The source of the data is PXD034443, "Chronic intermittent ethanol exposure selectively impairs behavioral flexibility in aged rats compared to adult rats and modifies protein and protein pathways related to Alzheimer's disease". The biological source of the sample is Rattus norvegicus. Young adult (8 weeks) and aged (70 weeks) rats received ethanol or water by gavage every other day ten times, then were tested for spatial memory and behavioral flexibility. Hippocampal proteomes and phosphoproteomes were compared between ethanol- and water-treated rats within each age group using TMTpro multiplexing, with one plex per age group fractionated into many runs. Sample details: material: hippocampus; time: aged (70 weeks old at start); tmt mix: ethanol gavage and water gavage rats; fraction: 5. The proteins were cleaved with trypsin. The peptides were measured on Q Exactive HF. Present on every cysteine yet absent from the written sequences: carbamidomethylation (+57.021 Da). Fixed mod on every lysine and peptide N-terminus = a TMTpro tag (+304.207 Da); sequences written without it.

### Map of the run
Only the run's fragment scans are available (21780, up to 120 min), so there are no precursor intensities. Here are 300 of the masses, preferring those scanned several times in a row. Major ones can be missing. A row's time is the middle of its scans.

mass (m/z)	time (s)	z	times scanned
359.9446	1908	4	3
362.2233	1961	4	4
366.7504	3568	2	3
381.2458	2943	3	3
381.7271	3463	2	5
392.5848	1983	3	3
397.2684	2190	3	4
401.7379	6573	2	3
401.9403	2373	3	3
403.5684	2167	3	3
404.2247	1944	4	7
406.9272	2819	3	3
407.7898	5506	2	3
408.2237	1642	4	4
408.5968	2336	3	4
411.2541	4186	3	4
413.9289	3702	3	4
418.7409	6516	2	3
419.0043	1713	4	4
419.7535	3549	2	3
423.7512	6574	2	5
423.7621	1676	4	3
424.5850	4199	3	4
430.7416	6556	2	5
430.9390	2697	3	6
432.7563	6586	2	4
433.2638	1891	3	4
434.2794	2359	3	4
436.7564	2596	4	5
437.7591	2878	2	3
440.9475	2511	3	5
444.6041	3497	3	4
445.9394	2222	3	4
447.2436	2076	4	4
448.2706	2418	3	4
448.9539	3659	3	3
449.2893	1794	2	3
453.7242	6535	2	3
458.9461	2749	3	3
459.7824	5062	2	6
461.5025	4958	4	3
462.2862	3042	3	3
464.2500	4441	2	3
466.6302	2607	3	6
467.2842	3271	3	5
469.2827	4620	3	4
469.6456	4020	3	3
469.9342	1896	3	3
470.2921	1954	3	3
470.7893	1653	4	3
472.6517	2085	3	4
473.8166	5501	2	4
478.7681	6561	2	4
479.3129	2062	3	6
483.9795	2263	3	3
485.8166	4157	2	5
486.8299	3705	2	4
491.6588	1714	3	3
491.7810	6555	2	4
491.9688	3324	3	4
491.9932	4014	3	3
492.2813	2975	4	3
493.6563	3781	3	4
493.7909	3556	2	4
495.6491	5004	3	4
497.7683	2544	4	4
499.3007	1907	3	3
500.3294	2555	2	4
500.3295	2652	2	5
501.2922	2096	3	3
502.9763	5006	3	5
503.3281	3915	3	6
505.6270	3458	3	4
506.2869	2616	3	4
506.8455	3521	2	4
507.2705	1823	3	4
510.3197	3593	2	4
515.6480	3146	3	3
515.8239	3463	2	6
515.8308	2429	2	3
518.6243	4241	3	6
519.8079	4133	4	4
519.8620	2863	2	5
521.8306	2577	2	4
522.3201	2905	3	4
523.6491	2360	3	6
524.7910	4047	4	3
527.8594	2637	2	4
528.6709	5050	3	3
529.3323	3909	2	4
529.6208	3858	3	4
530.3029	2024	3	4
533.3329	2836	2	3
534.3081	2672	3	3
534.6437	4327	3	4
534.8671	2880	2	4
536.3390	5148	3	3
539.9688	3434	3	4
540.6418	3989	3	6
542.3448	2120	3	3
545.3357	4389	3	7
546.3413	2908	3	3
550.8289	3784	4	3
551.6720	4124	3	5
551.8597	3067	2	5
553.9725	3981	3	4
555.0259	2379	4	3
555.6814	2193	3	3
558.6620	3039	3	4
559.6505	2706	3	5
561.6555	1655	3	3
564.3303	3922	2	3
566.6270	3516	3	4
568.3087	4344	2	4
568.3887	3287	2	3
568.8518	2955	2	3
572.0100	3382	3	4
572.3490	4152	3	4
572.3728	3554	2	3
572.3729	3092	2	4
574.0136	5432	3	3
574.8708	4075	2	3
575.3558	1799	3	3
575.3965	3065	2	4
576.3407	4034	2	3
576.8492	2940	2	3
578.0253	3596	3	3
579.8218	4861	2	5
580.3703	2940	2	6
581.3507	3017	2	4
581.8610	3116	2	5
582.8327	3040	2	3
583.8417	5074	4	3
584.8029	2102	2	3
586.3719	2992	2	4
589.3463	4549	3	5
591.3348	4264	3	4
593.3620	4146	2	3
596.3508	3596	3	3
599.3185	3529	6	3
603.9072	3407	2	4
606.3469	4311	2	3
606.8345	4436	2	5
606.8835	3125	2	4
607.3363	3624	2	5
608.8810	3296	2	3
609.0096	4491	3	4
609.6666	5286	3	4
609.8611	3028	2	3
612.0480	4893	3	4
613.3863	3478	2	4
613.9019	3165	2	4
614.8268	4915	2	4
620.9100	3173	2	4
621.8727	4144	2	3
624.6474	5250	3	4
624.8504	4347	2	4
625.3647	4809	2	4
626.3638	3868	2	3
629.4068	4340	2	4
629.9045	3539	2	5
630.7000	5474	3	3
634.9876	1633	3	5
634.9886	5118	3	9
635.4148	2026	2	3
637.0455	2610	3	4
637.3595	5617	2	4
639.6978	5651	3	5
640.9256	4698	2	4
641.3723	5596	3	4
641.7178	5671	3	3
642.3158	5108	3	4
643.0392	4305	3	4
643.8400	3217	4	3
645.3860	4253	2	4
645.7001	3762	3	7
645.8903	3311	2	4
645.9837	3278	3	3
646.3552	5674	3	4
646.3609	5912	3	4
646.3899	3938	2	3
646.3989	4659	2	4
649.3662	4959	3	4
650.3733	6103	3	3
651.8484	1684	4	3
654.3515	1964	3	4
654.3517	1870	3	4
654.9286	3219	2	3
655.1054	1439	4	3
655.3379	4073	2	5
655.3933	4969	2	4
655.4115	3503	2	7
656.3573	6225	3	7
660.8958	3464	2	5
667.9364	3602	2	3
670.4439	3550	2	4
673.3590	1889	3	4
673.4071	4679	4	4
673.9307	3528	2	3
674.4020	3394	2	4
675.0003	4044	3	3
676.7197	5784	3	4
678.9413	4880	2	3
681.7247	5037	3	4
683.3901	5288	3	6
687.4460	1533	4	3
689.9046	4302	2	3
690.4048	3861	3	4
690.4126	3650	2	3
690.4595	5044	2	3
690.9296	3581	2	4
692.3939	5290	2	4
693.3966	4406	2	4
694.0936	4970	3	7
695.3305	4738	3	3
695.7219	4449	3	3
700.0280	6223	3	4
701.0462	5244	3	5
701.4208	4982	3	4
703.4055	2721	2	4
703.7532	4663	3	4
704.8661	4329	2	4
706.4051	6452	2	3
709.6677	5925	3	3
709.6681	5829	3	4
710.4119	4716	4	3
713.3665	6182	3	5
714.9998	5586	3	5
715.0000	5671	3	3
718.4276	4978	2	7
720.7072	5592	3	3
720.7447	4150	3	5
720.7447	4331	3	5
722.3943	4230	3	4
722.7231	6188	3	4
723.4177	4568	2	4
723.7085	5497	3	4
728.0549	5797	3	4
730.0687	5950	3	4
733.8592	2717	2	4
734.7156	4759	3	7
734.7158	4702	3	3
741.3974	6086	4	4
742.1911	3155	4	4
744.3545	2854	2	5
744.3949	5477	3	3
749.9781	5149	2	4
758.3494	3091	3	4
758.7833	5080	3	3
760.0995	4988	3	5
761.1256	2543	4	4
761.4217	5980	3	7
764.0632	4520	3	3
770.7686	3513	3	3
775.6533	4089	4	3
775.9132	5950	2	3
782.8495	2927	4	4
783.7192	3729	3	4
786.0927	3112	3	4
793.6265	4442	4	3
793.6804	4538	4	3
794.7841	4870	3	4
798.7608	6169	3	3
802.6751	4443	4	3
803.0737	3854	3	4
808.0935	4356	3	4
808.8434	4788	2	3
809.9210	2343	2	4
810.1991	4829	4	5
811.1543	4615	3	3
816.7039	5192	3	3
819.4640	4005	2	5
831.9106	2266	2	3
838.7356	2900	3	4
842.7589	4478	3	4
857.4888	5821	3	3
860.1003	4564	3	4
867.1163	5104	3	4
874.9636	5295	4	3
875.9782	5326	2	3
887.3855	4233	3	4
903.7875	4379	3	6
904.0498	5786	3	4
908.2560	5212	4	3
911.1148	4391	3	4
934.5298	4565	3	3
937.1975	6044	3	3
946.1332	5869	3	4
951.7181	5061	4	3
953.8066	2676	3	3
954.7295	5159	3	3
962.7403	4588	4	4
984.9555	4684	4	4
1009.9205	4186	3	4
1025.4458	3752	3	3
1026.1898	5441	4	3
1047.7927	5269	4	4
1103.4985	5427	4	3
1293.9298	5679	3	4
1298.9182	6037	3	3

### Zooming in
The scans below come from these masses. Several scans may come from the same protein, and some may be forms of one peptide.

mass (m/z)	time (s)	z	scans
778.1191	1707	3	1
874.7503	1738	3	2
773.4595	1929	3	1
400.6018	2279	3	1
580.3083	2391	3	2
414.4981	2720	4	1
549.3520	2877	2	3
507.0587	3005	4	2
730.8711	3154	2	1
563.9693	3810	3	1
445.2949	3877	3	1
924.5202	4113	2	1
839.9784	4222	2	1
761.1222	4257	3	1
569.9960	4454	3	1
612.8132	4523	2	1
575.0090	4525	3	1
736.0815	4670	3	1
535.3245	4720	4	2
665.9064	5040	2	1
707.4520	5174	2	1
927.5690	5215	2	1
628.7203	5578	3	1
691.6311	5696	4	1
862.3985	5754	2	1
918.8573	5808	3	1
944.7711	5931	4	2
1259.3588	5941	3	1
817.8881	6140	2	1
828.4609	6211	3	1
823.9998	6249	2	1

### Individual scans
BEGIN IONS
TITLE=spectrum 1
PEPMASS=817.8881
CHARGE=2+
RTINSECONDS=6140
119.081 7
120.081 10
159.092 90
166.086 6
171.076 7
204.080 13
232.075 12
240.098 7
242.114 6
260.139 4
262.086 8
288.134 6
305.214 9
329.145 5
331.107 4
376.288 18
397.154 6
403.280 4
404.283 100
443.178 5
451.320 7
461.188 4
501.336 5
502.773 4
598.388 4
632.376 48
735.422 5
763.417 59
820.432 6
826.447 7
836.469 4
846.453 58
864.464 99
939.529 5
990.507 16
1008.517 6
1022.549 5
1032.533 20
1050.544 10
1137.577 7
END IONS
What each peak is: 166.086 -> y1 +F | 397.154 -> y3 +CA | 404.283 -> b1 +V | 501.336 -> b2 +P | 632.376 -> b3 +M | 763.417 -> b4 +M | 864.464 -> b5 +T | 1050.544 -> b6 +W | 1137.577 -> b7 +S | 846.453 -> b5-H2O | 1032.533 -> b6-H2O | 376.288 -> a1 | 735.422 -> a4 | 836.469 -> a5 | 1022.549 -> a6 | 204.080 -> internal CA-CO | 232.075 -> internal CA | 260.139 -> internal TW-CO | 262.086 -> internal TC | 288.134 -> internal TW | 461.188 -> internal PMMT | 120.081 -> imm(F) | 159.092 -> imm(W) | 305.214 -> intact tag
Top hit: VPMMTWSTCAF
Certainty: near certain, 99%
Protein: E3 ubiquitin-protein ligase (Ubr1, D5MTG9)

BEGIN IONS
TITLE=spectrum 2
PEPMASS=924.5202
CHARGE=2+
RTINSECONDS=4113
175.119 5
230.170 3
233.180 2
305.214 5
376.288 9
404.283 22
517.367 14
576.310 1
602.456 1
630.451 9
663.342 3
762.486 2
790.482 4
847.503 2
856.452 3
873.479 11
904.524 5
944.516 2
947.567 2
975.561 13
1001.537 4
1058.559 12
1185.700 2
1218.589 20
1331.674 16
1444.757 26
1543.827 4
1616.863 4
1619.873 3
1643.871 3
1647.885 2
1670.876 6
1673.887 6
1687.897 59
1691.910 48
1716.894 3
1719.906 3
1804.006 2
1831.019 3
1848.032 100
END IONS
What each peak is: 175.119 -> y1 +R | 576.310 -> y5 | 663.342 -> y6 +S | 873.479 -> y8 +PL | 944.516 -> y9 +A | 1001.537 -> y10 +G | 1058.559 -> y11 +G | 1218.589 -> y12 +C | 1331.674 -> y13 +L | 1444.757 -> y14 +L | 404.283 -> b1 +V | 517.367 -> b2 +L | 630.451 -> b3 +L | 790.482 -> b4 +C | 847.503 -> b5 +G | 904.524 -> b6 +G | 975.561 -> b7 +A | 1185.700 -> b9 +PL | 856.452 -> y8-NH3 | 376.288 -> a1 | 602.456 -> a3 | 762.486 -> a4 | 947.567 -> a7 | 1848.032 -> precursor | 305.214 -> intact tag
Top hit: VLLCGGAPLSATTQR
Certainty: near certain, 99%
Protein: Fatty acid CoA ligase Acsl3 (Acsl3, Q63151)

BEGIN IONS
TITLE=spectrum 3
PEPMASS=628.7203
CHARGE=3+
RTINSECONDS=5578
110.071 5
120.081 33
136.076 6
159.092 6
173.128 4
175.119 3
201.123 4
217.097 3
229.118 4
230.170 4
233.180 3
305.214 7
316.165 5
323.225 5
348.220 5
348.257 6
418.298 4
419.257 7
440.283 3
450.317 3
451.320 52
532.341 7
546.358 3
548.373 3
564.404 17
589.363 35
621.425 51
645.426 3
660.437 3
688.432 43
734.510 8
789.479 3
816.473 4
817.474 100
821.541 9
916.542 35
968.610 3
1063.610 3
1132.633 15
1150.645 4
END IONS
What each peak is: 451.320 -> y1 +K | 564.404 -> y2 +I | 621.425 -> y3 +G | 734.510 -> y4 +L | 821.541 -> y5 +S | 968.610 -> y6 +F | 419.257 -> b1 +N | 532.341 -> b2 +I | 589.363 -> b3 +G | 688.432 -> b4 +V | 817.474 -> b5 +E | 916.542 -> b6 +V | 1063.610 -> b7 +F | 1150.645 -> b8 +S | 1132.633 -> b8-H2O | 660.437 -> a4 | 789.479 -> a5 | 173.128 -> internal SL-CO | 201.123 -> internal SL | 229.118 -> internal VE | 120.081 -> imm(F) | 305.214 -> intact tag
Top hit: NIGVEVFSLGIK
Certainty: near certain, 99%
Protein: Collagen type XII alpha 1 chain (Col12a1, A0A0G2KAJ7)

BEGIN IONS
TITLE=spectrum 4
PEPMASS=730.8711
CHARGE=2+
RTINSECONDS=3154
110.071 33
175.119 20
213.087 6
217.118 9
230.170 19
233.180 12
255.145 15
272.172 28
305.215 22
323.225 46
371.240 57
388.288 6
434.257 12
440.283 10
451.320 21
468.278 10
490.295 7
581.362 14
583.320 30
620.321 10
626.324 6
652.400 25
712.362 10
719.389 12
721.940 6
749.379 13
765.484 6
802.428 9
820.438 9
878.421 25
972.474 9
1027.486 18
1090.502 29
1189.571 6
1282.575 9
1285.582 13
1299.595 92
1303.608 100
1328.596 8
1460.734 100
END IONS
What each peak is: 175.119 -> y1 +R | 272.172 -> y2 +P | 371.240 -> y3 +V | 583.320 -> y5 +PD | 712.362 -> y6 +E | 1027.486 -> y8 +WE | 434.257 -> b1 +E | 749.379 -> b3 +WE | 878.421 -> b4 +E | 1090.502 -> b6 +PD | 1189.571 -> b7 +V | 255.145 -> y2-NH3 | 1460.734 -> precursor | 305.215 -> intact tag
Top hit: EWEEPDVPR
Certainty: near certain, 99%
Protein: Rab11 family-interacting protein 3 (Rab11fip3, A0A8I6GLH8)

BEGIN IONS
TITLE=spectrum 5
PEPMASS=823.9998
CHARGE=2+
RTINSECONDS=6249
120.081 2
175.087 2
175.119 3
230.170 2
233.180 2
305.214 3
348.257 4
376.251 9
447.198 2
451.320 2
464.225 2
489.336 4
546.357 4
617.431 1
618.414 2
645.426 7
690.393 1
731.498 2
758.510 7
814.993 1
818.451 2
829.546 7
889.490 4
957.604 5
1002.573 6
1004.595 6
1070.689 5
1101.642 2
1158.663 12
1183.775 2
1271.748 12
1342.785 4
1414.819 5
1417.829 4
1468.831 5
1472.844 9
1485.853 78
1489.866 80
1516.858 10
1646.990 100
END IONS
What each peak is: 175.119 -> y1 +R | 464.225 -> y3 +W[Oxidation]S | 690.393 -> y5 +LI | 818.451 -> y6 +Q | 889.490 -> y7 +A | 1002.573 -> y8 +L | 1101.642 -> y9 +V | 1158.663 -> y10 +G | 1271.748 -> y11 +L | 376.251 -> b1 +A | 489.336 -> b2 +L | 546.357 -> b3 +G | 645.426 -> b4 +V | 758.510 -> b5 +L | 829.546 -> b6 +A | 957.604 -> b7 +Q | 1070.689 -> b8 +L | 1183.775 -> b9 +I | 447.198 -> y3-NH3 | 348.257 -> a1 | 617.431 -> a4 | 814.993 -> precursor-H2O^2 | 1646.990 -> precursor | 305.214 -> intact tag
Top hit: ALGVLAQLIW[Oxidation]SR
Certainty: likely, 75%
Protein: Citrate synthase, mitochondrial (Cs, Q8VHF5), if the peptide is right

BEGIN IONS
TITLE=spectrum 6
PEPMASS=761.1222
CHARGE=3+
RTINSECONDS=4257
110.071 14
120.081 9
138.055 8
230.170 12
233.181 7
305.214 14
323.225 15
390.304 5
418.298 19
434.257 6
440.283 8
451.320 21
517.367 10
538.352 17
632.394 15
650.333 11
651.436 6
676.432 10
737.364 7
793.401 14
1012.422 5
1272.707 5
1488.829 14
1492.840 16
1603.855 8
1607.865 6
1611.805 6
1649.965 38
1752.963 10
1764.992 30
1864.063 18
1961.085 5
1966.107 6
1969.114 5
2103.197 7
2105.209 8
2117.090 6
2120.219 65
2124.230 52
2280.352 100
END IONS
What each peak is: 451.320 -> y1 +K | 676.432 -> y3 +PQ | 1649.965 -> y12 | 1764.992 -> y13 +N[Deamidated] | 1864.063 -> y14 +V | 418.298 -> b1 +L | 517.367 -> b2 +V | 632.394 -> b3 +N[Deamidated] | 390.304 -> a1 | 120.081 -> imm(F) | 305.214 -> intact tag
Top hit: LVN[Deamidated]GATQSFIIRPQK
Certainty: toss-up, 60%
Protein: Focal adhesion kinase 1 (Ptk2, O35346), if the peptide is right

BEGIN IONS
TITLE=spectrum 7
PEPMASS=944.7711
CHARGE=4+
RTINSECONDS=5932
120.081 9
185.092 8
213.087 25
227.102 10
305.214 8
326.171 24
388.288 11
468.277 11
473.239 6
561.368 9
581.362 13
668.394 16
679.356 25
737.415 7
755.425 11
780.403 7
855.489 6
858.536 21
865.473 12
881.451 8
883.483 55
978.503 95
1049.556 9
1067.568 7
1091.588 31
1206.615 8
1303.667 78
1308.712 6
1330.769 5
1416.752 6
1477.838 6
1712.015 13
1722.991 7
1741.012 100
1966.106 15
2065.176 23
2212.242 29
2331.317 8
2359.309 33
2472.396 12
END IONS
What each peak is: 679.356 -> y5 | 780.403 -> y6 +T | 881.451 -> y7 +T | 978.503 -> y8 +P | 1091.588 -> y9 +L | 1206.615 -> y10 +D | 1303.667 -> y11 +P | 1416.752 -> y12 +L | 468.277 -> b1 +Y | 581.362 -> b2 +L | 668.394 -> b3 +S | 755.425 -> b4 +S | 883.483 -> b5 +Q | 1067.568 -> b7 +PS | 1308.712 -> b9 +IQ | 1741.012 -> b10 +K | 737.415 -> b4-H2O | 865.473 -> b5-H2O | 1049.556 -> b7-H2O | 1722.991 -> b10-H2O | 855.489 -> a5 | 185.092 -> internal PS | 213.087 -> internal PD | 227.102 -> internal PE | 326.171 -> internal PEV | 473.239 -> internal PEVF | 561.368 -> internal QK | 858.536 -> internal PSIQK | 120.081 -> imm(F) | 305.214 -> intact tag
Top hit: YLSSQPSIQKPEVFFLPDLPTTPYFPR
Certainty: near certain, 99%
Protein: Aspartate beta-hydroxylase domain-containing protein 2 (Asphd2, Q5HZW3)

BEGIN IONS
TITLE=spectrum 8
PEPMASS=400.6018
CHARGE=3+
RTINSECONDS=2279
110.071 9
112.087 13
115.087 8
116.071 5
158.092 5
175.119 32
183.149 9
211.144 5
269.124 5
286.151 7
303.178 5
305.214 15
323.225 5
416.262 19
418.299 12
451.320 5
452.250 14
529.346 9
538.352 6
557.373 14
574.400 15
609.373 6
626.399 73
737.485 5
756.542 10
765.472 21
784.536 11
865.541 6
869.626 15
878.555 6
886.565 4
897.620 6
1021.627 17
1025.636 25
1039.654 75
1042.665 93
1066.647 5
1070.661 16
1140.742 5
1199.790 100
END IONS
What each peak is: 175.119 -> y1 +R | 303.178 -> y2 +Q | 416.262 -> y3 +L | 529.346 -> y4 +L | 626.399 -> y5 +P | 418.299 -> b1 +I | 574.400 -> b2 +R | 784.536 -> b4 +PL | 897.620 -> b5 +L | 158.092 -> y1-NH3 | 286.151 -> y2-NH3 | 609.373 -> y5-NH3 | 765.472 -> y6-NH3 | 557.373 -> b2-NH3 | 756.542 -> a4 | 869.626 -> a5 | 1199.790 -> precursor | 112.087 -> imm(R-NH3) | 305.214 -> intact tag
Top hit: IRPLLQR
Certainty: very likely, 85%
Other possibilities: LRPIIQR, long shot, 5%; LRPLLQR, long shot, 5%
Protein: E3 ubiquitin-protein ligase (Ubr1, D5MTG9)

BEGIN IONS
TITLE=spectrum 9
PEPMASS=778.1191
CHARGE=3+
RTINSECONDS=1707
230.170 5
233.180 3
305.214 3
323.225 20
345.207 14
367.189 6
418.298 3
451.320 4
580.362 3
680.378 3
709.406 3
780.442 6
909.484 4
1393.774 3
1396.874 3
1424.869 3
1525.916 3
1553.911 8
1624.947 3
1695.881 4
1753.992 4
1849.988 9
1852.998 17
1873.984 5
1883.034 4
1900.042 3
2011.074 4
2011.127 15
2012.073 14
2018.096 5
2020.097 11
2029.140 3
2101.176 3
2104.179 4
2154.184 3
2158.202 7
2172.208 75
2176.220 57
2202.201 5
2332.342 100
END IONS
What each peak is: -
Top hit: unassigned

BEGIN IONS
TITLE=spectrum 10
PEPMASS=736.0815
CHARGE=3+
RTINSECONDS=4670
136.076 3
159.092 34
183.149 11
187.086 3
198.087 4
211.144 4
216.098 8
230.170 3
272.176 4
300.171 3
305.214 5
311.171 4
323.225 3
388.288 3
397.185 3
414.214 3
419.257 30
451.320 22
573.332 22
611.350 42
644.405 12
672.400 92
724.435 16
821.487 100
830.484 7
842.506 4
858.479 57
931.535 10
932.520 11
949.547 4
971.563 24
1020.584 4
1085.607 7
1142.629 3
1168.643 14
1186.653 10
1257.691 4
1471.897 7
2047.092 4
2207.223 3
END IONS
What each peak is: 451.320 -> y1 +K | 611.350 -> y2 +C | 724.435 -> y3 +L | 821.487 -> y4 +P | 949.547 -> y5 +Q | 1020.584 -> y6 +A | 419.257 -> b1 +N | 573.332 -> b3 +PG | 672.400 -> b4 +V | 858.479 -> b5 +W | 971.563 -> b6 +L | 1085.607 -> b7 +N | 1186.653 -> b8 +T | 1257.691 -> b9 +A | 932.520 -> y5-NH3 | 1168.643 -> b8-H2O | 644.405 -> a4 | 830.484 -> a5 | 183.149 -> internal PL-CO | 198.087 -> internal NT-H2O | 211.144 -> internal PL | 216.098 -> internal NT | 272.176 -> internal WL-CO | 300.171 -> internal WL | 414.214 -> internal WLN | 159.092 -> imm(W) | 305.214 -> intact tag
Top hit: NPGVWLNTAQPLCK
Certainty: near certain, 99%
Protein: Methyl-CpG binding domain protein 3 (Mbd3, F7EY92)

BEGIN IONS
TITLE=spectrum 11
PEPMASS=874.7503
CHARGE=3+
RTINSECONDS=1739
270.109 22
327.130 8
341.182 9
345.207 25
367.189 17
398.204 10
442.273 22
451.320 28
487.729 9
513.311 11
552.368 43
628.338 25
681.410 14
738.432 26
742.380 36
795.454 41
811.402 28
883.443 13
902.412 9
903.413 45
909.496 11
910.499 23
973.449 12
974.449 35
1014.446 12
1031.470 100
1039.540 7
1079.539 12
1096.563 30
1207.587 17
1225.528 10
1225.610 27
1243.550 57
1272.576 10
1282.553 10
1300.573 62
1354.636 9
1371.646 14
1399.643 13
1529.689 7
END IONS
What each peak is: 451.320 -> y1 +K | 552.368 -> y2 +T | 681.410 -> y3 +E | 738.432 -> y4 +G | 795.454 -> y5 +G | 909.496 -> y6 +N | 442.273 -> b1 +H | 513.311 -> b2 +A | 628.338 -> b3 +D | 742.380 -> b4 +N | 902.412 -> b5 +C | 973.449 -> b6 +A | 1207.587 -> y9-NH3 | 1225.528 -> b9-NH3 | 1282.553 -> b10-NH3 | 270.109 -> internal GPD | 327.130 -> internal GPDG
Top hit: HADNCAGPDGVEGENGGETK
Certainty: near certain, 99%
Protein: Transcriptional repressor CTCF (Ctcf, Q9R1D1)

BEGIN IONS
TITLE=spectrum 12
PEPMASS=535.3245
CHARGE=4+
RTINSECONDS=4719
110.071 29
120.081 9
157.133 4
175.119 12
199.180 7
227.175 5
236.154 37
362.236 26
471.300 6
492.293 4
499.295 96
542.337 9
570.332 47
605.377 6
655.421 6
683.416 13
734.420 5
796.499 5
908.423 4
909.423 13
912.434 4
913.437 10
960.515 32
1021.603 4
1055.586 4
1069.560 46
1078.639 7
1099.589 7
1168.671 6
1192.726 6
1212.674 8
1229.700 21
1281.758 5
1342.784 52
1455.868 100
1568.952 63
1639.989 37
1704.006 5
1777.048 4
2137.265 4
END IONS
What each peak is: 175.119 -> y1 +R | 492.293 -> y4 +GFL | 605.377 -> y5 +L | 734.420 -> y6 +E | 960.515 -> y8 +PE | 1229.700 -> y10 +LR | 1342.784 -> y11 +I | 1455.868 -> y12 +L | 1568.952 -> y13 +L | 1639.989 -> y14 +A | 1777.048 -> y15 +H | 362.236 -> b1 +G | 499.295 -> b2 +H | 570.332 -> b3 +A | 683.416 -> b4 +L | 796.499 -> b5 +L | 1704.006 -> b13 | 1099.589 -> y9-NH3 | 1212.674 -> y10-NH3 | 471.300 -> a2 | 542.337 -> a3 | 655.421 -> a4 | 199.180 -> internal LL-CO | 227.175 -> internal LL | 110.071 -> imm(H) | 120.081 -> imm(F)
Top hit: GHALLILRPEELGFLR
Certainty: near certain, 99%
Protein: ATP-dependent RNA helicase (Ddx18, Q5XHY0)

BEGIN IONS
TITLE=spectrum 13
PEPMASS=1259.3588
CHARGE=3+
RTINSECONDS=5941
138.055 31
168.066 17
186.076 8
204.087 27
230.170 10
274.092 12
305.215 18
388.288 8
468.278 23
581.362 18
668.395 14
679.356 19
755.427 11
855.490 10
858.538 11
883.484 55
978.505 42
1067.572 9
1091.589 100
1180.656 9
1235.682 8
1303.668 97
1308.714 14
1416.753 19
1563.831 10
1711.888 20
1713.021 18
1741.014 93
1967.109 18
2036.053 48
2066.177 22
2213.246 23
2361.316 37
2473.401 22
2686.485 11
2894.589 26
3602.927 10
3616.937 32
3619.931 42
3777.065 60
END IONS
The same neutral mass as scan 7, at another charge and at about the same time. Shared peaks include that scan's b7, b9, b10, y5, y8, y9, y11 and y12.
What each peak is: 679.356 -> y5 | 978.505 -> y8 +PTT | 1091.589 -> y9 +L | 1303.668 -> y11 +PD | 1416.753 -> y12 +L | 1563.831 -> y13 +F | 2036.053 -> y17 | 468.278 -> b1 +Y | 581.362 -> b2 +L | 668.395 -> b3 +S | 755.427 -> b4 +S | 883.484 -> b5 +Q | 1067.572 -> b7 +PS | 1180.656 -> b8 +I | 1308.714 -> b9 +Q | 1741.014 -> b10 +K | 1967.109 -> b12 +PE | 2066.177 -> b13 +V | 2213.246 -> b14 +F | 2473.401 -> b16 +FL | 855.490 -> a5 | 1713.021 -> a10 | 858.538 -> internal PSIQK | 305.215 -> intact tag
Top hit: YLSSQPSIQKPEVFFLPDLPTTPYFPR
Certainty: near certain, 99%
Protein: Aspartate beta-hydroxylase domain-containing protein 2 (Asphd2, Q5HZW3)

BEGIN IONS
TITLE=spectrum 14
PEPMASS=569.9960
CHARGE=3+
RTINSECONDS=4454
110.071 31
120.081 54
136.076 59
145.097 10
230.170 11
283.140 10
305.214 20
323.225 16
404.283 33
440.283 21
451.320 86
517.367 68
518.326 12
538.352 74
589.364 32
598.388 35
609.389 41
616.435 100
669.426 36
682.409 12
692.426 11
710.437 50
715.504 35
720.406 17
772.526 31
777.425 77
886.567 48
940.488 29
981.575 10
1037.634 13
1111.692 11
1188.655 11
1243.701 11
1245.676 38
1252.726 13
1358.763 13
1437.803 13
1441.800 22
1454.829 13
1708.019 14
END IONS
What each peak is: 451.320 -> y1 +K | 598.388 -> y2 +F | 669.426 -> y3 +A | 518.326 -> b2 +NV | 589.364 -> b3 +A | 720.406 -> b4 +M | 777.425 -> b5 +G | 940.488 -> b6 +Y | 120.081 -> imm(F) | 136.076 -> imm(Y) | 305.214 -> intact tag
Top hit: NVAMGYVAFK
Certainty: very likely, 95%
Protein: Aminomethyltransferase (Amt, Q5XI85)

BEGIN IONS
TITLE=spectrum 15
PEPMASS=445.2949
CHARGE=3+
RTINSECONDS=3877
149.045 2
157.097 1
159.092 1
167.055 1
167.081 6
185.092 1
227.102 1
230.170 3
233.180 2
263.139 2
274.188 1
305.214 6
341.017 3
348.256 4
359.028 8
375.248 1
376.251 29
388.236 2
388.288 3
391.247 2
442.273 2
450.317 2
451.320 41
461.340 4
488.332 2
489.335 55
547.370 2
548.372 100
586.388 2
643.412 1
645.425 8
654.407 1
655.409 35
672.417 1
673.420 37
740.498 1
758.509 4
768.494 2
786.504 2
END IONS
What each peak is: 451.320 -> y1 +K | 548.372 -> y2 +P | 376.251 -> b1 +A | 489.335 -> b2 +L | 586.388 -> b3 +P | 673.420 -> b4 +S | 786.504 -> b5 +I | 655.409 -> b4-H2O | 768.494 -> b5-H2O | 348.256 -> a1 | 461.340 -> a2 | 645.425 -> a4 | 758.509 -> a5 | 157.097 -> internal PS-CO | 167.081 -> internal PS-H2O | 185.092 -> internal PS | 305.214 -> intact tag
Top hit: ALPSIPK
Certainty: near certain, 99%
Protein: Focal adhesion kinase 1 (Ptk2, O35346)

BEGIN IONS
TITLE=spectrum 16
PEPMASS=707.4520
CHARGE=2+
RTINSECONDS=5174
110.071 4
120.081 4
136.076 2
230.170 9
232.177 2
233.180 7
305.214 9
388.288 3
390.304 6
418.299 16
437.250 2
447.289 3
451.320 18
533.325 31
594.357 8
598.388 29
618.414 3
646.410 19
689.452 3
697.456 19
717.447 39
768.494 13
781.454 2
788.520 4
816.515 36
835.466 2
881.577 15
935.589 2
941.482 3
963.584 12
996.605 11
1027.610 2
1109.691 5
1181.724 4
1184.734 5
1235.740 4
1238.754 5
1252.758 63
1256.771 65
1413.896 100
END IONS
What each peak is: 451.320 -> y1 +K | 598.388 -> y2 +F | 697.456 -> y3 +V | 768.494 -> y4 +A | 881.577 -> y5 +L | 996.605 -> y6 +D | 418.299 -> b1 +L | 533.325 -> b2 +D | 646.410 -> b3 +L | 717.447 -> b4 +A | 816.515 -> b5 +V | 963.584 -> b6 +F | 390.304 -> a1 | 618.414 -> a3 | 689.452 -> a4 | 788.520 -> a5 | 935.589 -> a6 | 1413.896 -> precursor | 120.081 -> imm(F) | 305.214 -> intact tag
Top hit: LDLAVFK
Certainty: near certain, 99%
Protein: 2-oxoglutarate dehydrogenase complex component E1 (Ogdh, A0A8L2R156)

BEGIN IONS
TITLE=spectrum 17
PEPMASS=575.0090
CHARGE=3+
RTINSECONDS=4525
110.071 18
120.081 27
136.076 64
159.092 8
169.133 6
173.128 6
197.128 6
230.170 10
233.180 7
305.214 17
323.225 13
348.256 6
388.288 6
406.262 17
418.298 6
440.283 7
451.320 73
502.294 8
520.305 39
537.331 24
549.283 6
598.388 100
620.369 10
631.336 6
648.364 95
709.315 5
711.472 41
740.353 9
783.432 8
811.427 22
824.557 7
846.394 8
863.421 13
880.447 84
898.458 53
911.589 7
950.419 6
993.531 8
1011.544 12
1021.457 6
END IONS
What each peak is: 451.320 -> y1 +K | 598.388 -> y2 +F | 711.472 -> y3 +L | 824.557 -> y4 +I | 911.589 -> y5 +S | 406.262 -> b1 +T | 520.305 -> b2 +N | 648.364 -> b3 +Q | 811.427 -> b4 +Y | 898.458 -> b5 +S | 1011.544 -> b6 +I | 502.294 -> b2-H2O | 631.336 -> b3-NH3 | 880.447 -> b5-H2O | 993.531 -> b6-H2O | 620.369 -> a3 | 783.432 -> a4 | 120.081 -> imm(F) | 136.076 -> imm(Y) | 305.214 -> intact tag
Top hit: TNQYSILFK at M+1
Certainty: near certain, 99%
Protein: Superkiller complex protein 8 (Skic8, Q4V7A0)

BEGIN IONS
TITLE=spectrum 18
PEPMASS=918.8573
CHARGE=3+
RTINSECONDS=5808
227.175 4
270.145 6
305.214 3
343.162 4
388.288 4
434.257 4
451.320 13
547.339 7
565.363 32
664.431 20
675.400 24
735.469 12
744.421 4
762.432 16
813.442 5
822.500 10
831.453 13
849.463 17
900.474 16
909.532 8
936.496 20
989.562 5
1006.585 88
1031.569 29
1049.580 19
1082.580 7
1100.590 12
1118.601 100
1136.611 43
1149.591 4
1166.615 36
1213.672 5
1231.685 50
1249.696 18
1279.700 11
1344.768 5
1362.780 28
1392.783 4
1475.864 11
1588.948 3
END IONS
What each peak is: 451.320 -> y1 +K | 565.363 -> y2 +N | 664.431 -> y3 +V | 735.469 -> y4 +A | 822.500 -> y5 +S | 909.532 -> y6 +S | 1006.585 -> y7 +P | 1166.615 -> y8 +C | 1279.700 -> y9 +L | 1392.783 -> y10 +L | 434.257 -> b1 +E | 547.339 -> b2 +L | 675.400 -> b3 +Q | 762.432 -> b4 +S | 849.463 -> b5 +S | 936.496 -> b6 +S | 1049.580 -> b7 +L | 1136.611 -> b8 +S | 1249.696 -> b9 +L | 1362.780 -> b10 +L | 1475.864 -> b11 +L | 1588.948 -> b12 +L | 989.562 -> y7-NH3 | 1149.591 -> y8-NH3 | 744.421 -> b4-H2O | 831.453 -> b5-H2O | 1031.569 -> b7-H2O | 1118.601 -> b8-H2O | 1231.685 -> b9-H2O | 1344.768 -> b10-H2O | 227.175 -> internal LL | 343.162 -> internal PSSA | 305.214 -> intact tag
Top hit: ELQSSSLSLLLLCPSSAVNK
Certainty: near certain, 99%
Protein: HECT domain E3 ubiquitin protein ligase 4 (Hectd4, A0A8I5ZZM0)

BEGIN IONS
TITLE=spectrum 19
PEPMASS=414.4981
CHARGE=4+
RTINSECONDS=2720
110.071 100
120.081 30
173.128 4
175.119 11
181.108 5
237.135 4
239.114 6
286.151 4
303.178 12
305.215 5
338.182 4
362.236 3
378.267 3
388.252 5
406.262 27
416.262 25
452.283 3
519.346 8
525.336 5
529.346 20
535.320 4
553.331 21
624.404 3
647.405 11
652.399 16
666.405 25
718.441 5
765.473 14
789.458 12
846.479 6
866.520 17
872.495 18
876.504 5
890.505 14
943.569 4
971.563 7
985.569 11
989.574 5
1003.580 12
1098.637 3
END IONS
What each peak is: 175.119 -> y1 +R | 303.178 -> y2 +Q | 416.262 -> y3 +L | 529.346 -> y4 +L | 666.405 -> y5 +H | 765.473 -> y6 +V | 866.520 -> y7 +T | 1003.580 -> y8 +H | 406.262 -> b1 +T | 553.331 -> b2 +F | 652.399 -> b3 +V | 789.458 -> b4 +H | 890.505 -> b5 +T | 989.574 -> b6 +V | 286.151 -> y2-NH3 | 985.569 -> y8-H2O | 535.320 -> b2-H2O | 872.495 -> b5-H2O | 971.563 -> b6-H2O | 378.267 -> a1 | 525.336 -> a2 | 624.404 -> a3 | 237.135 -> internal VH | 239.114 -> internal HT | 338.182 -> internal VHT | 110.071 -> imm(H) | 120.081 -> imm(F) | 305.215 -> intact tag
Top hit: TFVHTVHLLQR
Certainty: near certain, 99%
Protein: HECT domain E3 ubiquitin protein ligase 4 (Hectd4, A0A8I5ZZM0)

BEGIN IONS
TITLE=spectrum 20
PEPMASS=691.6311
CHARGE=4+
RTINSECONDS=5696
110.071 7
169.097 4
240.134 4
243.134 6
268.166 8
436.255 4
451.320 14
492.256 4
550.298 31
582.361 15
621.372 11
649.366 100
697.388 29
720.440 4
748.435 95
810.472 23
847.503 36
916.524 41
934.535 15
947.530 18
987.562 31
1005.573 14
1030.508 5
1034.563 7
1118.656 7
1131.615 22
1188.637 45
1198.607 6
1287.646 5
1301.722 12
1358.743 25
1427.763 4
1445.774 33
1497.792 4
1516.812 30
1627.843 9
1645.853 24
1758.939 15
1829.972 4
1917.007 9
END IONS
What each peak is: 451.320 -> y1 +K | 582.361 -> y2 +M | 697.388 -> y3 +D | 810.472 -> y4 +L | 947.530 -> y5 +H | 1034.563 -> y6 +S | 1131.615 -> y7 +P | 1188.637 -> y8 +G | 1301.722 -> y9 +L | 1358.743 -> y10 +G | 1445.774 -> y11 +S | 1516.812 -> y12 +A | 1645.853 -> y13 +E | 1758.939 -> y14 +L | 1829.972 -> y15 +A | 1917.007 -> y16 +S | 436.255 -> b1 +M | 550.298 -> b2 +N | 649.366 -> b3 +V | 748.435 -> b4 +V | 847.503 -> b5 +V | 934.535 -> b6 +S | 1005.573 -> b7 +A | 1118.656 -> b8 +L | 1427.763 -> y11-H2O | 1627.843 -> y13-H2O | 916.524 -> b6-H2O | 987.562 -> b7-H2O | 621.372 -> a3 | 720.440 -> a4 | 243.134 -> internal LE | 268.166 -> internal LGP | 110.071 -> imm(H)
Top hit: MNVVVSALEASGLGPSHLDMK
Certainty: near certain, 99%
Protein: Huntingtin-associated protein 1 (Hap1, P54256)

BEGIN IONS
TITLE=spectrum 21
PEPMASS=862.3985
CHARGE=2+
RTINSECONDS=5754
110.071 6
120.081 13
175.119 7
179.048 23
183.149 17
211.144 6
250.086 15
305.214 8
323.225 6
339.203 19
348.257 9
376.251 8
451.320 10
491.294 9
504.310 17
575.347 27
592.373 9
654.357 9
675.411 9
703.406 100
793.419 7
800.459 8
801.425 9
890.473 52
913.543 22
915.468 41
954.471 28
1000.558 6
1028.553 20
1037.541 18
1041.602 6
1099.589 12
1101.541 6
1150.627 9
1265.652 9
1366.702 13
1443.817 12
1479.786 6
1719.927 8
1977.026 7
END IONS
What each peak is: 179.048 -> y1 +C | 250.086 -> y2 +A | 491.294 -> b1 +W | 654.357 -> b2 +Y | 801.425 -> b3 +F | 915.468 -> b5 +GG | 1028.553 -> b6 +L | 1099.589 -> b7 +A | 1000.558 -> a6 | 120.081 -> imm(F) | 305.214 -> intact tag
Top hit: WYFGGLASCGAAC
Certainty: near certain, 99%
Protein: Mitochondrial dicarboxylate carrier (Slc25a10, O89035)

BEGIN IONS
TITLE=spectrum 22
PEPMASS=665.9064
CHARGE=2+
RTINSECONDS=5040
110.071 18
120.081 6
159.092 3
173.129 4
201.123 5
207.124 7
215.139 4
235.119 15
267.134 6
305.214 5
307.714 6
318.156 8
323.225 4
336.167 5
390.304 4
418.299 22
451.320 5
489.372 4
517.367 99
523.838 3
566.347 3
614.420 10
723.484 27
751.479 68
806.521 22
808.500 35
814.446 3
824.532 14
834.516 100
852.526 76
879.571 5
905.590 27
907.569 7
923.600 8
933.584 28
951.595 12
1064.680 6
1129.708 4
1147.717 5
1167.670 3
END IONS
What each peak is: 267.134 -> y2 +TF | 814.446 -> y7 | 418.299 -> b1 +L | 517.367 -> b2 +V | 614.420 -> b3 +P | 751.479 -> b4 +H | 852.526 -> b5 +T | 951.595 -> b6 +V | 1064.680 -> b7 +L | 834.516 -> b5-H2O | 933.584 -> b6-H2O | 523.838 -> b7-H2O^2 | 1147.717 -> b8-H2O | 390.304 -> a1 | 489.372 -> a2 | 723.484 -> a4 | 824.532 -> a5 | 923.600 -> a6 | 173.129 -> internal TV-CO | 201.123 -> internal TV | 207.124 -> internal PH-CO | 215.139 -> internal LT | 235.119 -> internal PH | 318.156 -> internal PHT-H2O | 336.167 -> internal PHT | 110.071 -> imm(H) | 120.081 -> imm(F) | 305.214 -> intact tag
Top hit: LVPHTVLTF
Certainty: near certain, 99%
Protein: Mitochondrial dicarboxylate carrier (Slc25a10, O89035)

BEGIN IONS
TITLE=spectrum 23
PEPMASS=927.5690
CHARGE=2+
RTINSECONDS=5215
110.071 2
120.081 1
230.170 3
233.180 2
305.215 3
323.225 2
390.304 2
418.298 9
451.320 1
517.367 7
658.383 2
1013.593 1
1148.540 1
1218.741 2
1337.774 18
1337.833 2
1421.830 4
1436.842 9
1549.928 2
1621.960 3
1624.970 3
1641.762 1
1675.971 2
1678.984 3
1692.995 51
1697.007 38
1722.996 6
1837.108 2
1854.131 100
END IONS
What each peak is: 451.320 -> y1 +K | 1013.593 -> y6 | 1337.774 -> y9 +PNI | 1436.842 -> y10 +V | 418.298 -> b1 +I | 517.367 -> b2 +V | 1218.741 -> b8 | 390.304 -> a1 | 1854.131 -> precursor | 305.215 -> intact tag
Top hit: IVPNILLEQGK, carrying a sodium ion in place of a proton (+21.982 Da) at an undetermined site
Certainty: very likely, 90%
Protein: Citrate synthase, mitochondrial (Cs, Q8VHF5)

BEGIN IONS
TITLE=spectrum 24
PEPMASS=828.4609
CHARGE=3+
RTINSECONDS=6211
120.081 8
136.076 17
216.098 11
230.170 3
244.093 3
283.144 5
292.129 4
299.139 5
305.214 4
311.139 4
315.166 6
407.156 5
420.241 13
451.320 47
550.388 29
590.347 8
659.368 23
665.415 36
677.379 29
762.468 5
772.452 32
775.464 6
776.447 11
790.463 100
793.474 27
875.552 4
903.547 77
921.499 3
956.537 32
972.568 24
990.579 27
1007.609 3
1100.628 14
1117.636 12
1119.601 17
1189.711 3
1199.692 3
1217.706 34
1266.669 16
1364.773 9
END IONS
What each peak is: 451.320 -> y1 +K | 550.388 -> y2 +V | 665.415 -> y3 +D | 793.474 -> y4 +Q | 956.537 -> y5 +Y | 1119.601 -> y6 +Y | 1266.669 -> y7 +F | 420.241 -> b1 +N[Deamidated] | 590.347 -> b3 +GL | 677.379 -> b4 +S | 790.463 -> b5 +L | 903.547 -> b6 +I | 990.579 -> b7 +S | 1217.706 -> b9 +QV | 1364.773 -> b10 +F | 775.464 -> y4-H2O | 776.447 -> y4-NH3 | 659.368 -> b4-H2O | 772.452 -> b5-H2O | 972.568 -> b7-H2O | 1100.628 -> b8-H2O | 1199.692 -> b9-H2O | 762.468 -> a5 | 875.552 -> a6 | 1189.711 -> a9 | 216.098 -> internal SQ | 244.093 -> internal QD | 283.144 -> internal FY-CO | 292.129 -> internal YQ | 311.139 -> internal FY | 315.166 -> internal SQV | 407.156 -> internal YQD | 120.081 -> imm(F) | 136.076 -> imm(Y) | 305.214 -> intact tag
Top hit: N[Deamidated]GLSLISQVFYYQDVK
Certainty: near certain, 99%
Protein: E3 ubiquitin-protein ligase (Ubr1, D5MTG9)

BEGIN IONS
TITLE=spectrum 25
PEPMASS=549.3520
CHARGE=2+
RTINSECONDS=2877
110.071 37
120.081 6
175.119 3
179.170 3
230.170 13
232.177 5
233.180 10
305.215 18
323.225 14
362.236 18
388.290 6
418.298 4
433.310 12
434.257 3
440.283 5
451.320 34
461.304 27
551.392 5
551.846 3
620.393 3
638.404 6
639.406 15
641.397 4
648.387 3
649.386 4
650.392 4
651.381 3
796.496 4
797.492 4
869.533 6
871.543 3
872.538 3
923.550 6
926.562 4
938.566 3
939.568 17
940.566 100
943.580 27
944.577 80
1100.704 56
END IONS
What each peak is: -
Top hit: none found

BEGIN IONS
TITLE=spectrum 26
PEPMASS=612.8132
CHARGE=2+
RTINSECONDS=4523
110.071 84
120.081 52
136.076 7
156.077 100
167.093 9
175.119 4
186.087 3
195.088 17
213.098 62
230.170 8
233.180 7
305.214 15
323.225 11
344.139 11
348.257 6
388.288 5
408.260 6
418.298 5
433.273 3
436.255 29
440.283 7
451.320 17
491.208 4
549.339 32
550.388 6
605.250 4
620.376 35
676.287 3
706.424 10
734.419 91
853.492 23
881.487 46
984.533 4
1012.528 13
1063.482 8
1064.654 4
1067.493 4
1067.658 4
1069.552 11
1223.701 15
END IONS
What each peak is: 156.077 -> y1 +H | 213.098 -> y2 +G | 344.139 -> y3 +M | 491.208 -> y4 +F | 605.250 -> y5 +N | 676.287 -> y6 +A | 436.255 -> b1 +M | 549.339 -> b2 +L | 620.376 -> b3 +A | 734.419 -> b4 +N | 881.487 -> b5 +F | 1012.528 -> b6 +M | 1069.552 -> b7 +G | 195.088 -> y2-H2O | 408.260 -> a1 | 706.424 -> a4 | 853.492 -> a5 | 984.533 -> a6 | 186.087 -> internal AN | 110.071 -> imm(H) | 120.081 -> imm(F) | 305.214 -> intact tag
Top hit: MLANFMGH
Certainty: near certain, 99%
Protein: Thyrotropin-releasing hormone-degrading ectoenzyme (Trhde, Q10836)

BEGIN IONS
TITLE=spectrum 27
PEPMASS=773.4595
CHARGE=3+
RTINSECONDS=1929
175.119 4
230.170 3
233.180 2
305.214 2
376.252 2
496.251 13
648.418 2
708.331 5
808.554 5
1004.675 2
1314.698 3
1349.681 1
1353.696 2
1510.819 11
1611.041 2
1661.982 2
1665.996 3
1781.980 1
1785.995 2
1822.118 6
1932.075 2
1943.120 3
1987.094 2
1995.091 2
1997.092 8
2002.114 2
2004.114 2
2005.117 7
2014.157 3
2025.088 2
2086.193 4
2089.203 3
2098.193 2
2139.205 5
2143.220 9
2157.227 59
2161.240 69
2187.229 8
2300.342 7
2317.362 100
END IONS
What each peak is: 175.119 -> y1 +R | 496.251 -> y4 +SAY | 708.331 -> y6 +PD | 1314.698 -> y9 +SSK | 1510.819 -> y11 +PV | 1943.120 -> y12 +K | 376.252 -> b1 +A | 808.554 -> b2 +K | 1004.675 -> b4 +PV | 1611.041 -> b7 +SSK | 305.214 -> intact tag
Top hit: AKPVSSKPDSAYR
Certainty: very likely, 90%
Protein: Fatty acid CoA ligase Acsl3 (Acsl3, Q63151)

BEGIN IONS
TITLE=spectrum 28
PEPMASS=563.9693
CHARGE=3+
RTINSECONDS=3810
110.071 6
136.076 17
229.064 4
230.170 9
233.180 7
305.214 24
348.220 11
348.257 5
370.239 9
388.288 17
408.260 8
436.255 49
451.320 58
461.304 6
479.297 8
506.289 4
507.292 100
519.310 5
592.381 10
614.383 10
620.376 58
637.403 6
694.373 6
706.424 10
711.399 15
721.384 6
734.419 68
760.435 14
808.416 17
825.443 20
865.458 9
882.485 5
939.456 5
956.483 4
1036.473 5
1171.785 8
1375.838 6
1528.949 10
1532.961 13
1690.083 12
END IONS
What each peak is: 451.320 -> y1 +K | 614.383 -> y2 +Y | 711.399 -> y3 +N[Ammonia-loss] | 825.443 -> y4 +N | 956.483 -> y5 +M | 436.255 -> b1 +M | 507.292 -> b2 +A | 620.376 -> b3 +L | 734.419 -> b4 +N | 865.458 -> b5 +M | 694.373 -> y3-NH3 | 808.416 -> y4-NH3 | 939.456 -> y5-NH3 | 408.260 -> a1 | 479.297 -> a2 | 592.381 -> a3 | 706.424 -> a4 | 136.076 -> imm(Y) | 305.214 -> intact tag
Top hit: MALNMNN[Ammonia-loss]YK
Certainty: likely, 75%
Protein: Lasp-2 (Nebl, A6JM82), if the peptide is right

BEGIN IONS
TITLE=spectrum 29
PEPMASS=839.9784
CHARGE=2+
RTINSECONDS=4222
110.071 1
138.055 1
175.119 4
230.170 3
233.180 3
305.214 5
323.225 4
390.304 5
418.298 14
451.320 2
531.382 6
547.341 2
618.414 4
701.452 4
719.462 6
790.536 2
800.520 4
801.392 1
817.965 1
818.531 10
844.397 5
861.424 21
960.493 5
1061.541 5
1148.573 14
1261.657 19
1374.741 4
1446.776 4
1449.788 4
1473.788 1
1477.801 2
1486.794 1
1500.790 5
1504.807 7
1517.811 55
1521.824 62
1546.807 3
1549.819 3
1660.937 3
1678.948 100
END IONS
What each peak is: 175.119 -> y1 +R | 861.424 -> y8 | 960.493 -> y9 +V | 1061.541 -> y10 +T | 1148.573 -> y11 +S | 1261.657 -> y12 +L | 418.298 -> b1 +L | 531.382 -> b2 +L | 618.414 -> b3 +S | 719.462 -> b4 +T | 818.531 -> b5 +V | 844.397 -> y8-NH3 | 701.452 -> b4-H2O | 800.520 -> b5-H2O | 390.304 -> a1 | 790.536 -> a5 | 1678.948 -> precursor | 305.214 -> intact tag
Top hit: LLSTVPAASSCLR
Certainty: near certain, 99%
Protein: HECT domain E3 ubiquitin protein ligase 4 (Hectd4, A0A8I5ZZM0)

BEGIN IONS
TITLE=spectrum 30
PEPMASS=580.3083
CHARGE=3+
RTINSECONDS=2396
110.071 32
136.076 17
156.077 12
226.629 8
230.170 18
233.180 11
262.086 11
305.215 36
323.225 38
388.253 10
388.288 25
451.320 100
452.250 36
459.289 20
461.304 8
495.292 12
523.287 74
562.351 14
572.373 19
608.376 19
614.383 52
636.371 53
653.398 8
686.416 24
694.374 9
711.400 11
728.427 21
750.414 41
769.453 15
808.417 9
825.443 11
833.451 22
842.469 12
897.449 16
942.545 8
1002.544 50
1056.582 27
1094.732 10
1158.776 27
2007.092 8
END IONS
What each peak is: 451.320 -> y1 +K | 614.383 -> y2 +Y | 728.427 -> y3 +N | 842.469 -> y4 +N | 452.250 -> b1 +M[Oxidation] | 523.287 -> b2 +A | 636.371 -> b3 +L | 750.414 -> b4 +N | 897.449 -> b5 +M[Oxidation] | 711.400 -> y3-NH3 | 825.443 -> y4-NH3 | 459.289 -> b2-CH4SO | 572.373 -> b3-CH4SO | 686.416 -> b4-CH4SO | 833.451 -> b5-CH4SO | 495.292 -> a2 | 608.376 -> a3 | 262.086 -> internal NM[Oxidation] | 136.076 -> imm(Y) | 305.215 -> intact tag
Top hit: M[Oxidation]ALNM[Oxidation]NNYK
Certainty: near certain, 99%
Protein: Lasp-2 (Nebl, A6JM82)

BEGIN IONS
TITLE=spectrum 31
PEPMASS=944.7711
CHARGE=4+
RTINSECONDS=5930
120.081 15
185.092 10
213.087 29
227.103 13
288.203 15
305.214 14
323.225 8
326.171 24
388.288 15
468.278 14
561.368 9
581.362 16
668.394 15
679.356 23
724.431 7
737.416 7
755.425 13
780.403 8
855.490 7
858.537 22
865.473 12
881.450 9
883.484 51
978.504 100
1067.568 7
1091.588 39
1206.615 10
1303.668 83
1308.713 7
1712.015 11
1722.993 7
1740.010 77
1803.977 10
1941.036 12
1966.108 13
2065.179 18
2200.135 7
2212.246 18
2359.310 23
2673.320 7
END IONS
Same precursor as scan 7 and at about the same time. The peaks in common include that scan's b9, y5, y6, y7, y8, y9, y10 and y11.
What each peak is: 679.356 -> y5 | 780.403 -> y6 +T | 881.450 -> y7 +T | 978.504 -> y8 +P | 1091.588 -> y9 +L | 1206.615 -> y10 +D | 1303.668 -> y11 +P | 468.278 -> b1 +Y | 581.362 -> b2 +L | 668.394 -> b3 +S | 755.425 -> b4 +S | 883.484 -> b5 +Q | 1067.568 -> b7 +PS | 1308.713 -> b9 +IQ | 737.416 -> b4-H2O | 865.473 -> b5-H2O | 1722.993 -> b10-H2O | 855.490 -> a5 | 185.092 -> internal PS | 213.087 -> internal PD | 227.103 -> internal PE | 326.171 -> internal PEV | 561.368 -> internal QK | 858.537 -> internal PSIQK | 120.081 -> imm(F) | 305.214 -> intact tag
Top hit: YLSSQPSIQKPEVFFLPDLPTTPYFPR
Certainty: near certain, 99%
Protein: Aspartate beta-hydroxylase domain-containing protein 2 (Asphd2, Q5HZW3)

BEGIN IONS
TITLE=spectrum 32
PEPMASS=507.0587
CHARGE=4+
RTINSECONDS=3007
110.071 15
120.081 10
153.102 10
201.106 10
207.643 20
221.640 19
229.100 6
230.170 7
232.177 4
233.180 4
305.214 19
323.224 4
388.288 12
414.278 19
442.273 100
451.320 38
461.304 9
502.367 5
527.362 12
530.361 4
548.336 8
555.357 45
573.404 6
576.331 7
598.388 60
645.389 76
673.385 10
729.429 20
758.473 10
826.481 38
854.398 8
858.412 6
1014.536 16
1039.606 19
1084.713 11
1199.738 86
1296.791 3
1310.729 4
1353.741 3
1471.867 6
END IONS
What each peak is: 451.320 -> y1 +K | 598.388 -> y2 +F | 729.429 -> y3 +M | 826.481 -> y4 +P | 442.273 -> b1 +H | 221.640 -> b1^2 | 555.357 -> b2 +L | 1084.713 -> b4 +PK | 1199.738 -> b5 +D | 1296.791 -> b6 +P | 414.278 -> a1 | 527.362 -> a2 | 201.106 -> internal PM-CO | 229.100 -> internal PM | 502.367 -> internal PK-CO | 530.361 -> internal PK | 548.336 -> internal KD | 645.389 -> internal PKD | 758.473 -> internal LPKD | 110.071 -> imm(H) | 120.081 -> imm(F) | 305.214 -> intact tag
Top hit: HLPKDPMFK
Certainty: near certain, 99%
Protein: Citrate synthase, mitochondrial (Cs, Q8VHF5)

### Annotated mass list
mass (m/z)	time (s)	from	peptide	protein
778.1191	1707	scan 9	unassigned	-
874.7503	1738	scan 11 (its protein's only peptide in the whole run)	HADNCAGPDGVEGENGGETK	Ctcf (rests on one peptide)
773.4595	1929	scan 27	AKPVSSKPDSAYR	Acsl3
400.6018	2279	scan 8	IRPLLQR	Ubr1
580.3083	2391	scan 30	M[Oxidation]ALNM[Oxidation]NNYK	Nebl
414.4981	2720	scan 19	TFVHTVHLLQR	Hectd4
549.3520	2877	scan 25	unassigned	-
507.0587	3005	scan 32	HLPKDPMFK	Cs
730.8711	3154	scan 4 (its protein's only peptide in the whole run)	EWEEPDVPR	Rab11fip3 (rests on one peptide)
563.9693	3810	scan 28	MALNMNN[Ammonia-loss]YK (uncertain)	Nebl, if the peptide is right
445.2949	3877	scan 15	ALPSIPK	Ptk2
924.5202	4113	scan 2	VLLCGGAPLSATTQR	Acsl3
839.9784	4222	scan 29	LLSTVPAASSCLR	Hectd4
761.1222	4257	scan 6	LVN[Deamidated]GATQSFIIRPQK (uncertain)	Ptk2, if the peptide is right
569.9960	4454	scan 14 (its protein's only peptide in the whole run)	NVAMGYVAFK	Amt (rests on one peptide)
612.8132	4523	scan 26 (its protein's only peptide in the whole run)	MLANFMGH	Trhde (rests on one peptide)
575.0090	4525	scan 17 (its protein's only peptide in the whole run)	TNQYSILFK at M+1	Skic8 (rests on one peptide)
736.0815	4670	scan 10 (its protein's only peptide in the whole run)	NPGVWLNTAQPLCK	Mbd3 (rests on one peptide)
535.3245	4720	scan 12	GHALLILRPEELGFLR	Ddx18
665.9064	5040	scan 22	LVPHTVLTF	Slc25a10
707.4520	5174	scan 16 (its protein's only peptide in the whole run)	LDLAVFK	Ogdh (rests on one peptide)
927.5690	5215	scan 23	IVPNILLEQGK with a sodium ion in place of a proton (+21.982 Da) (unlocalised)	Cs
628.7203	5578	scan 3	NIGVEVFSLGIK	Col12a1
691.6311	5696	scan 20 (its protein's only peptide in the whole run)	MNVVVSALEASGLGPSHLDMK	Hap1 (rests on one peptide)
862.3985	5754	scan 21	WYFGGLASCGAAC	Slc25a10
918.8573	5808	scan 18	ELQSSSLSLLLLCPSSAVNK	Hectd4
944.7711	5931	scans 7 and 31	YLSSQPSIQKPEVFFLPDLPTTPYFPR	Asphd2
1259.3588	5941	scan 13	YLSSQPSIQKPEVFFLPDLPTTPYFPR	Asphd2
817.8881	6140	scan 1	VPMMTWSTCAF	Ubr1
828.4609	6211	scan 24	N[Deamidated]GLSLISQVFYYQDVK	Ubr1
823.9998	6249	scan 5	ALGVLAQLIW[Oxidation]SR (uncertain)	Cs, if the peptide is right

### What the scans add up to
- Scans 1, 8 and 24: 3 peptides of E3 ubiquitin-protein ligase (Ubr1, D5MTG9). These scans cover residues 667-682, 1321-1331 and 1569-1575 of its 1757 residues.
- Scans 2 and 27: 2 peptides of Fatty acid CoA ligase Acsl3 (Acsl3, Q63151). These scans cover residues 57-69 and 447-461 of its 720 residues.
- Scans 18, 19 and 29: 3 peptides of HECT domain E3 ubiquitin protein ligase 4 (Hectd4, A0A8I5ZZM0). These scans cover residues 321-331, 952-964 and 4172-4191 of its 4506 residues.
- Scans 21 and 22: 2 peptides of Mitochondrial dicarboxylate carrier (Slc25a10, O89035). These scans cover residues 9-21 and 262-270 of its 286 residues.
- Scans 23 and 32: 2 peptides of Citrate synthase, mitochondrial (Cs, Q8VHF5). These scans cover residues 367-375 and 383-393 of its 466 residues. Scan 5 may belong here too.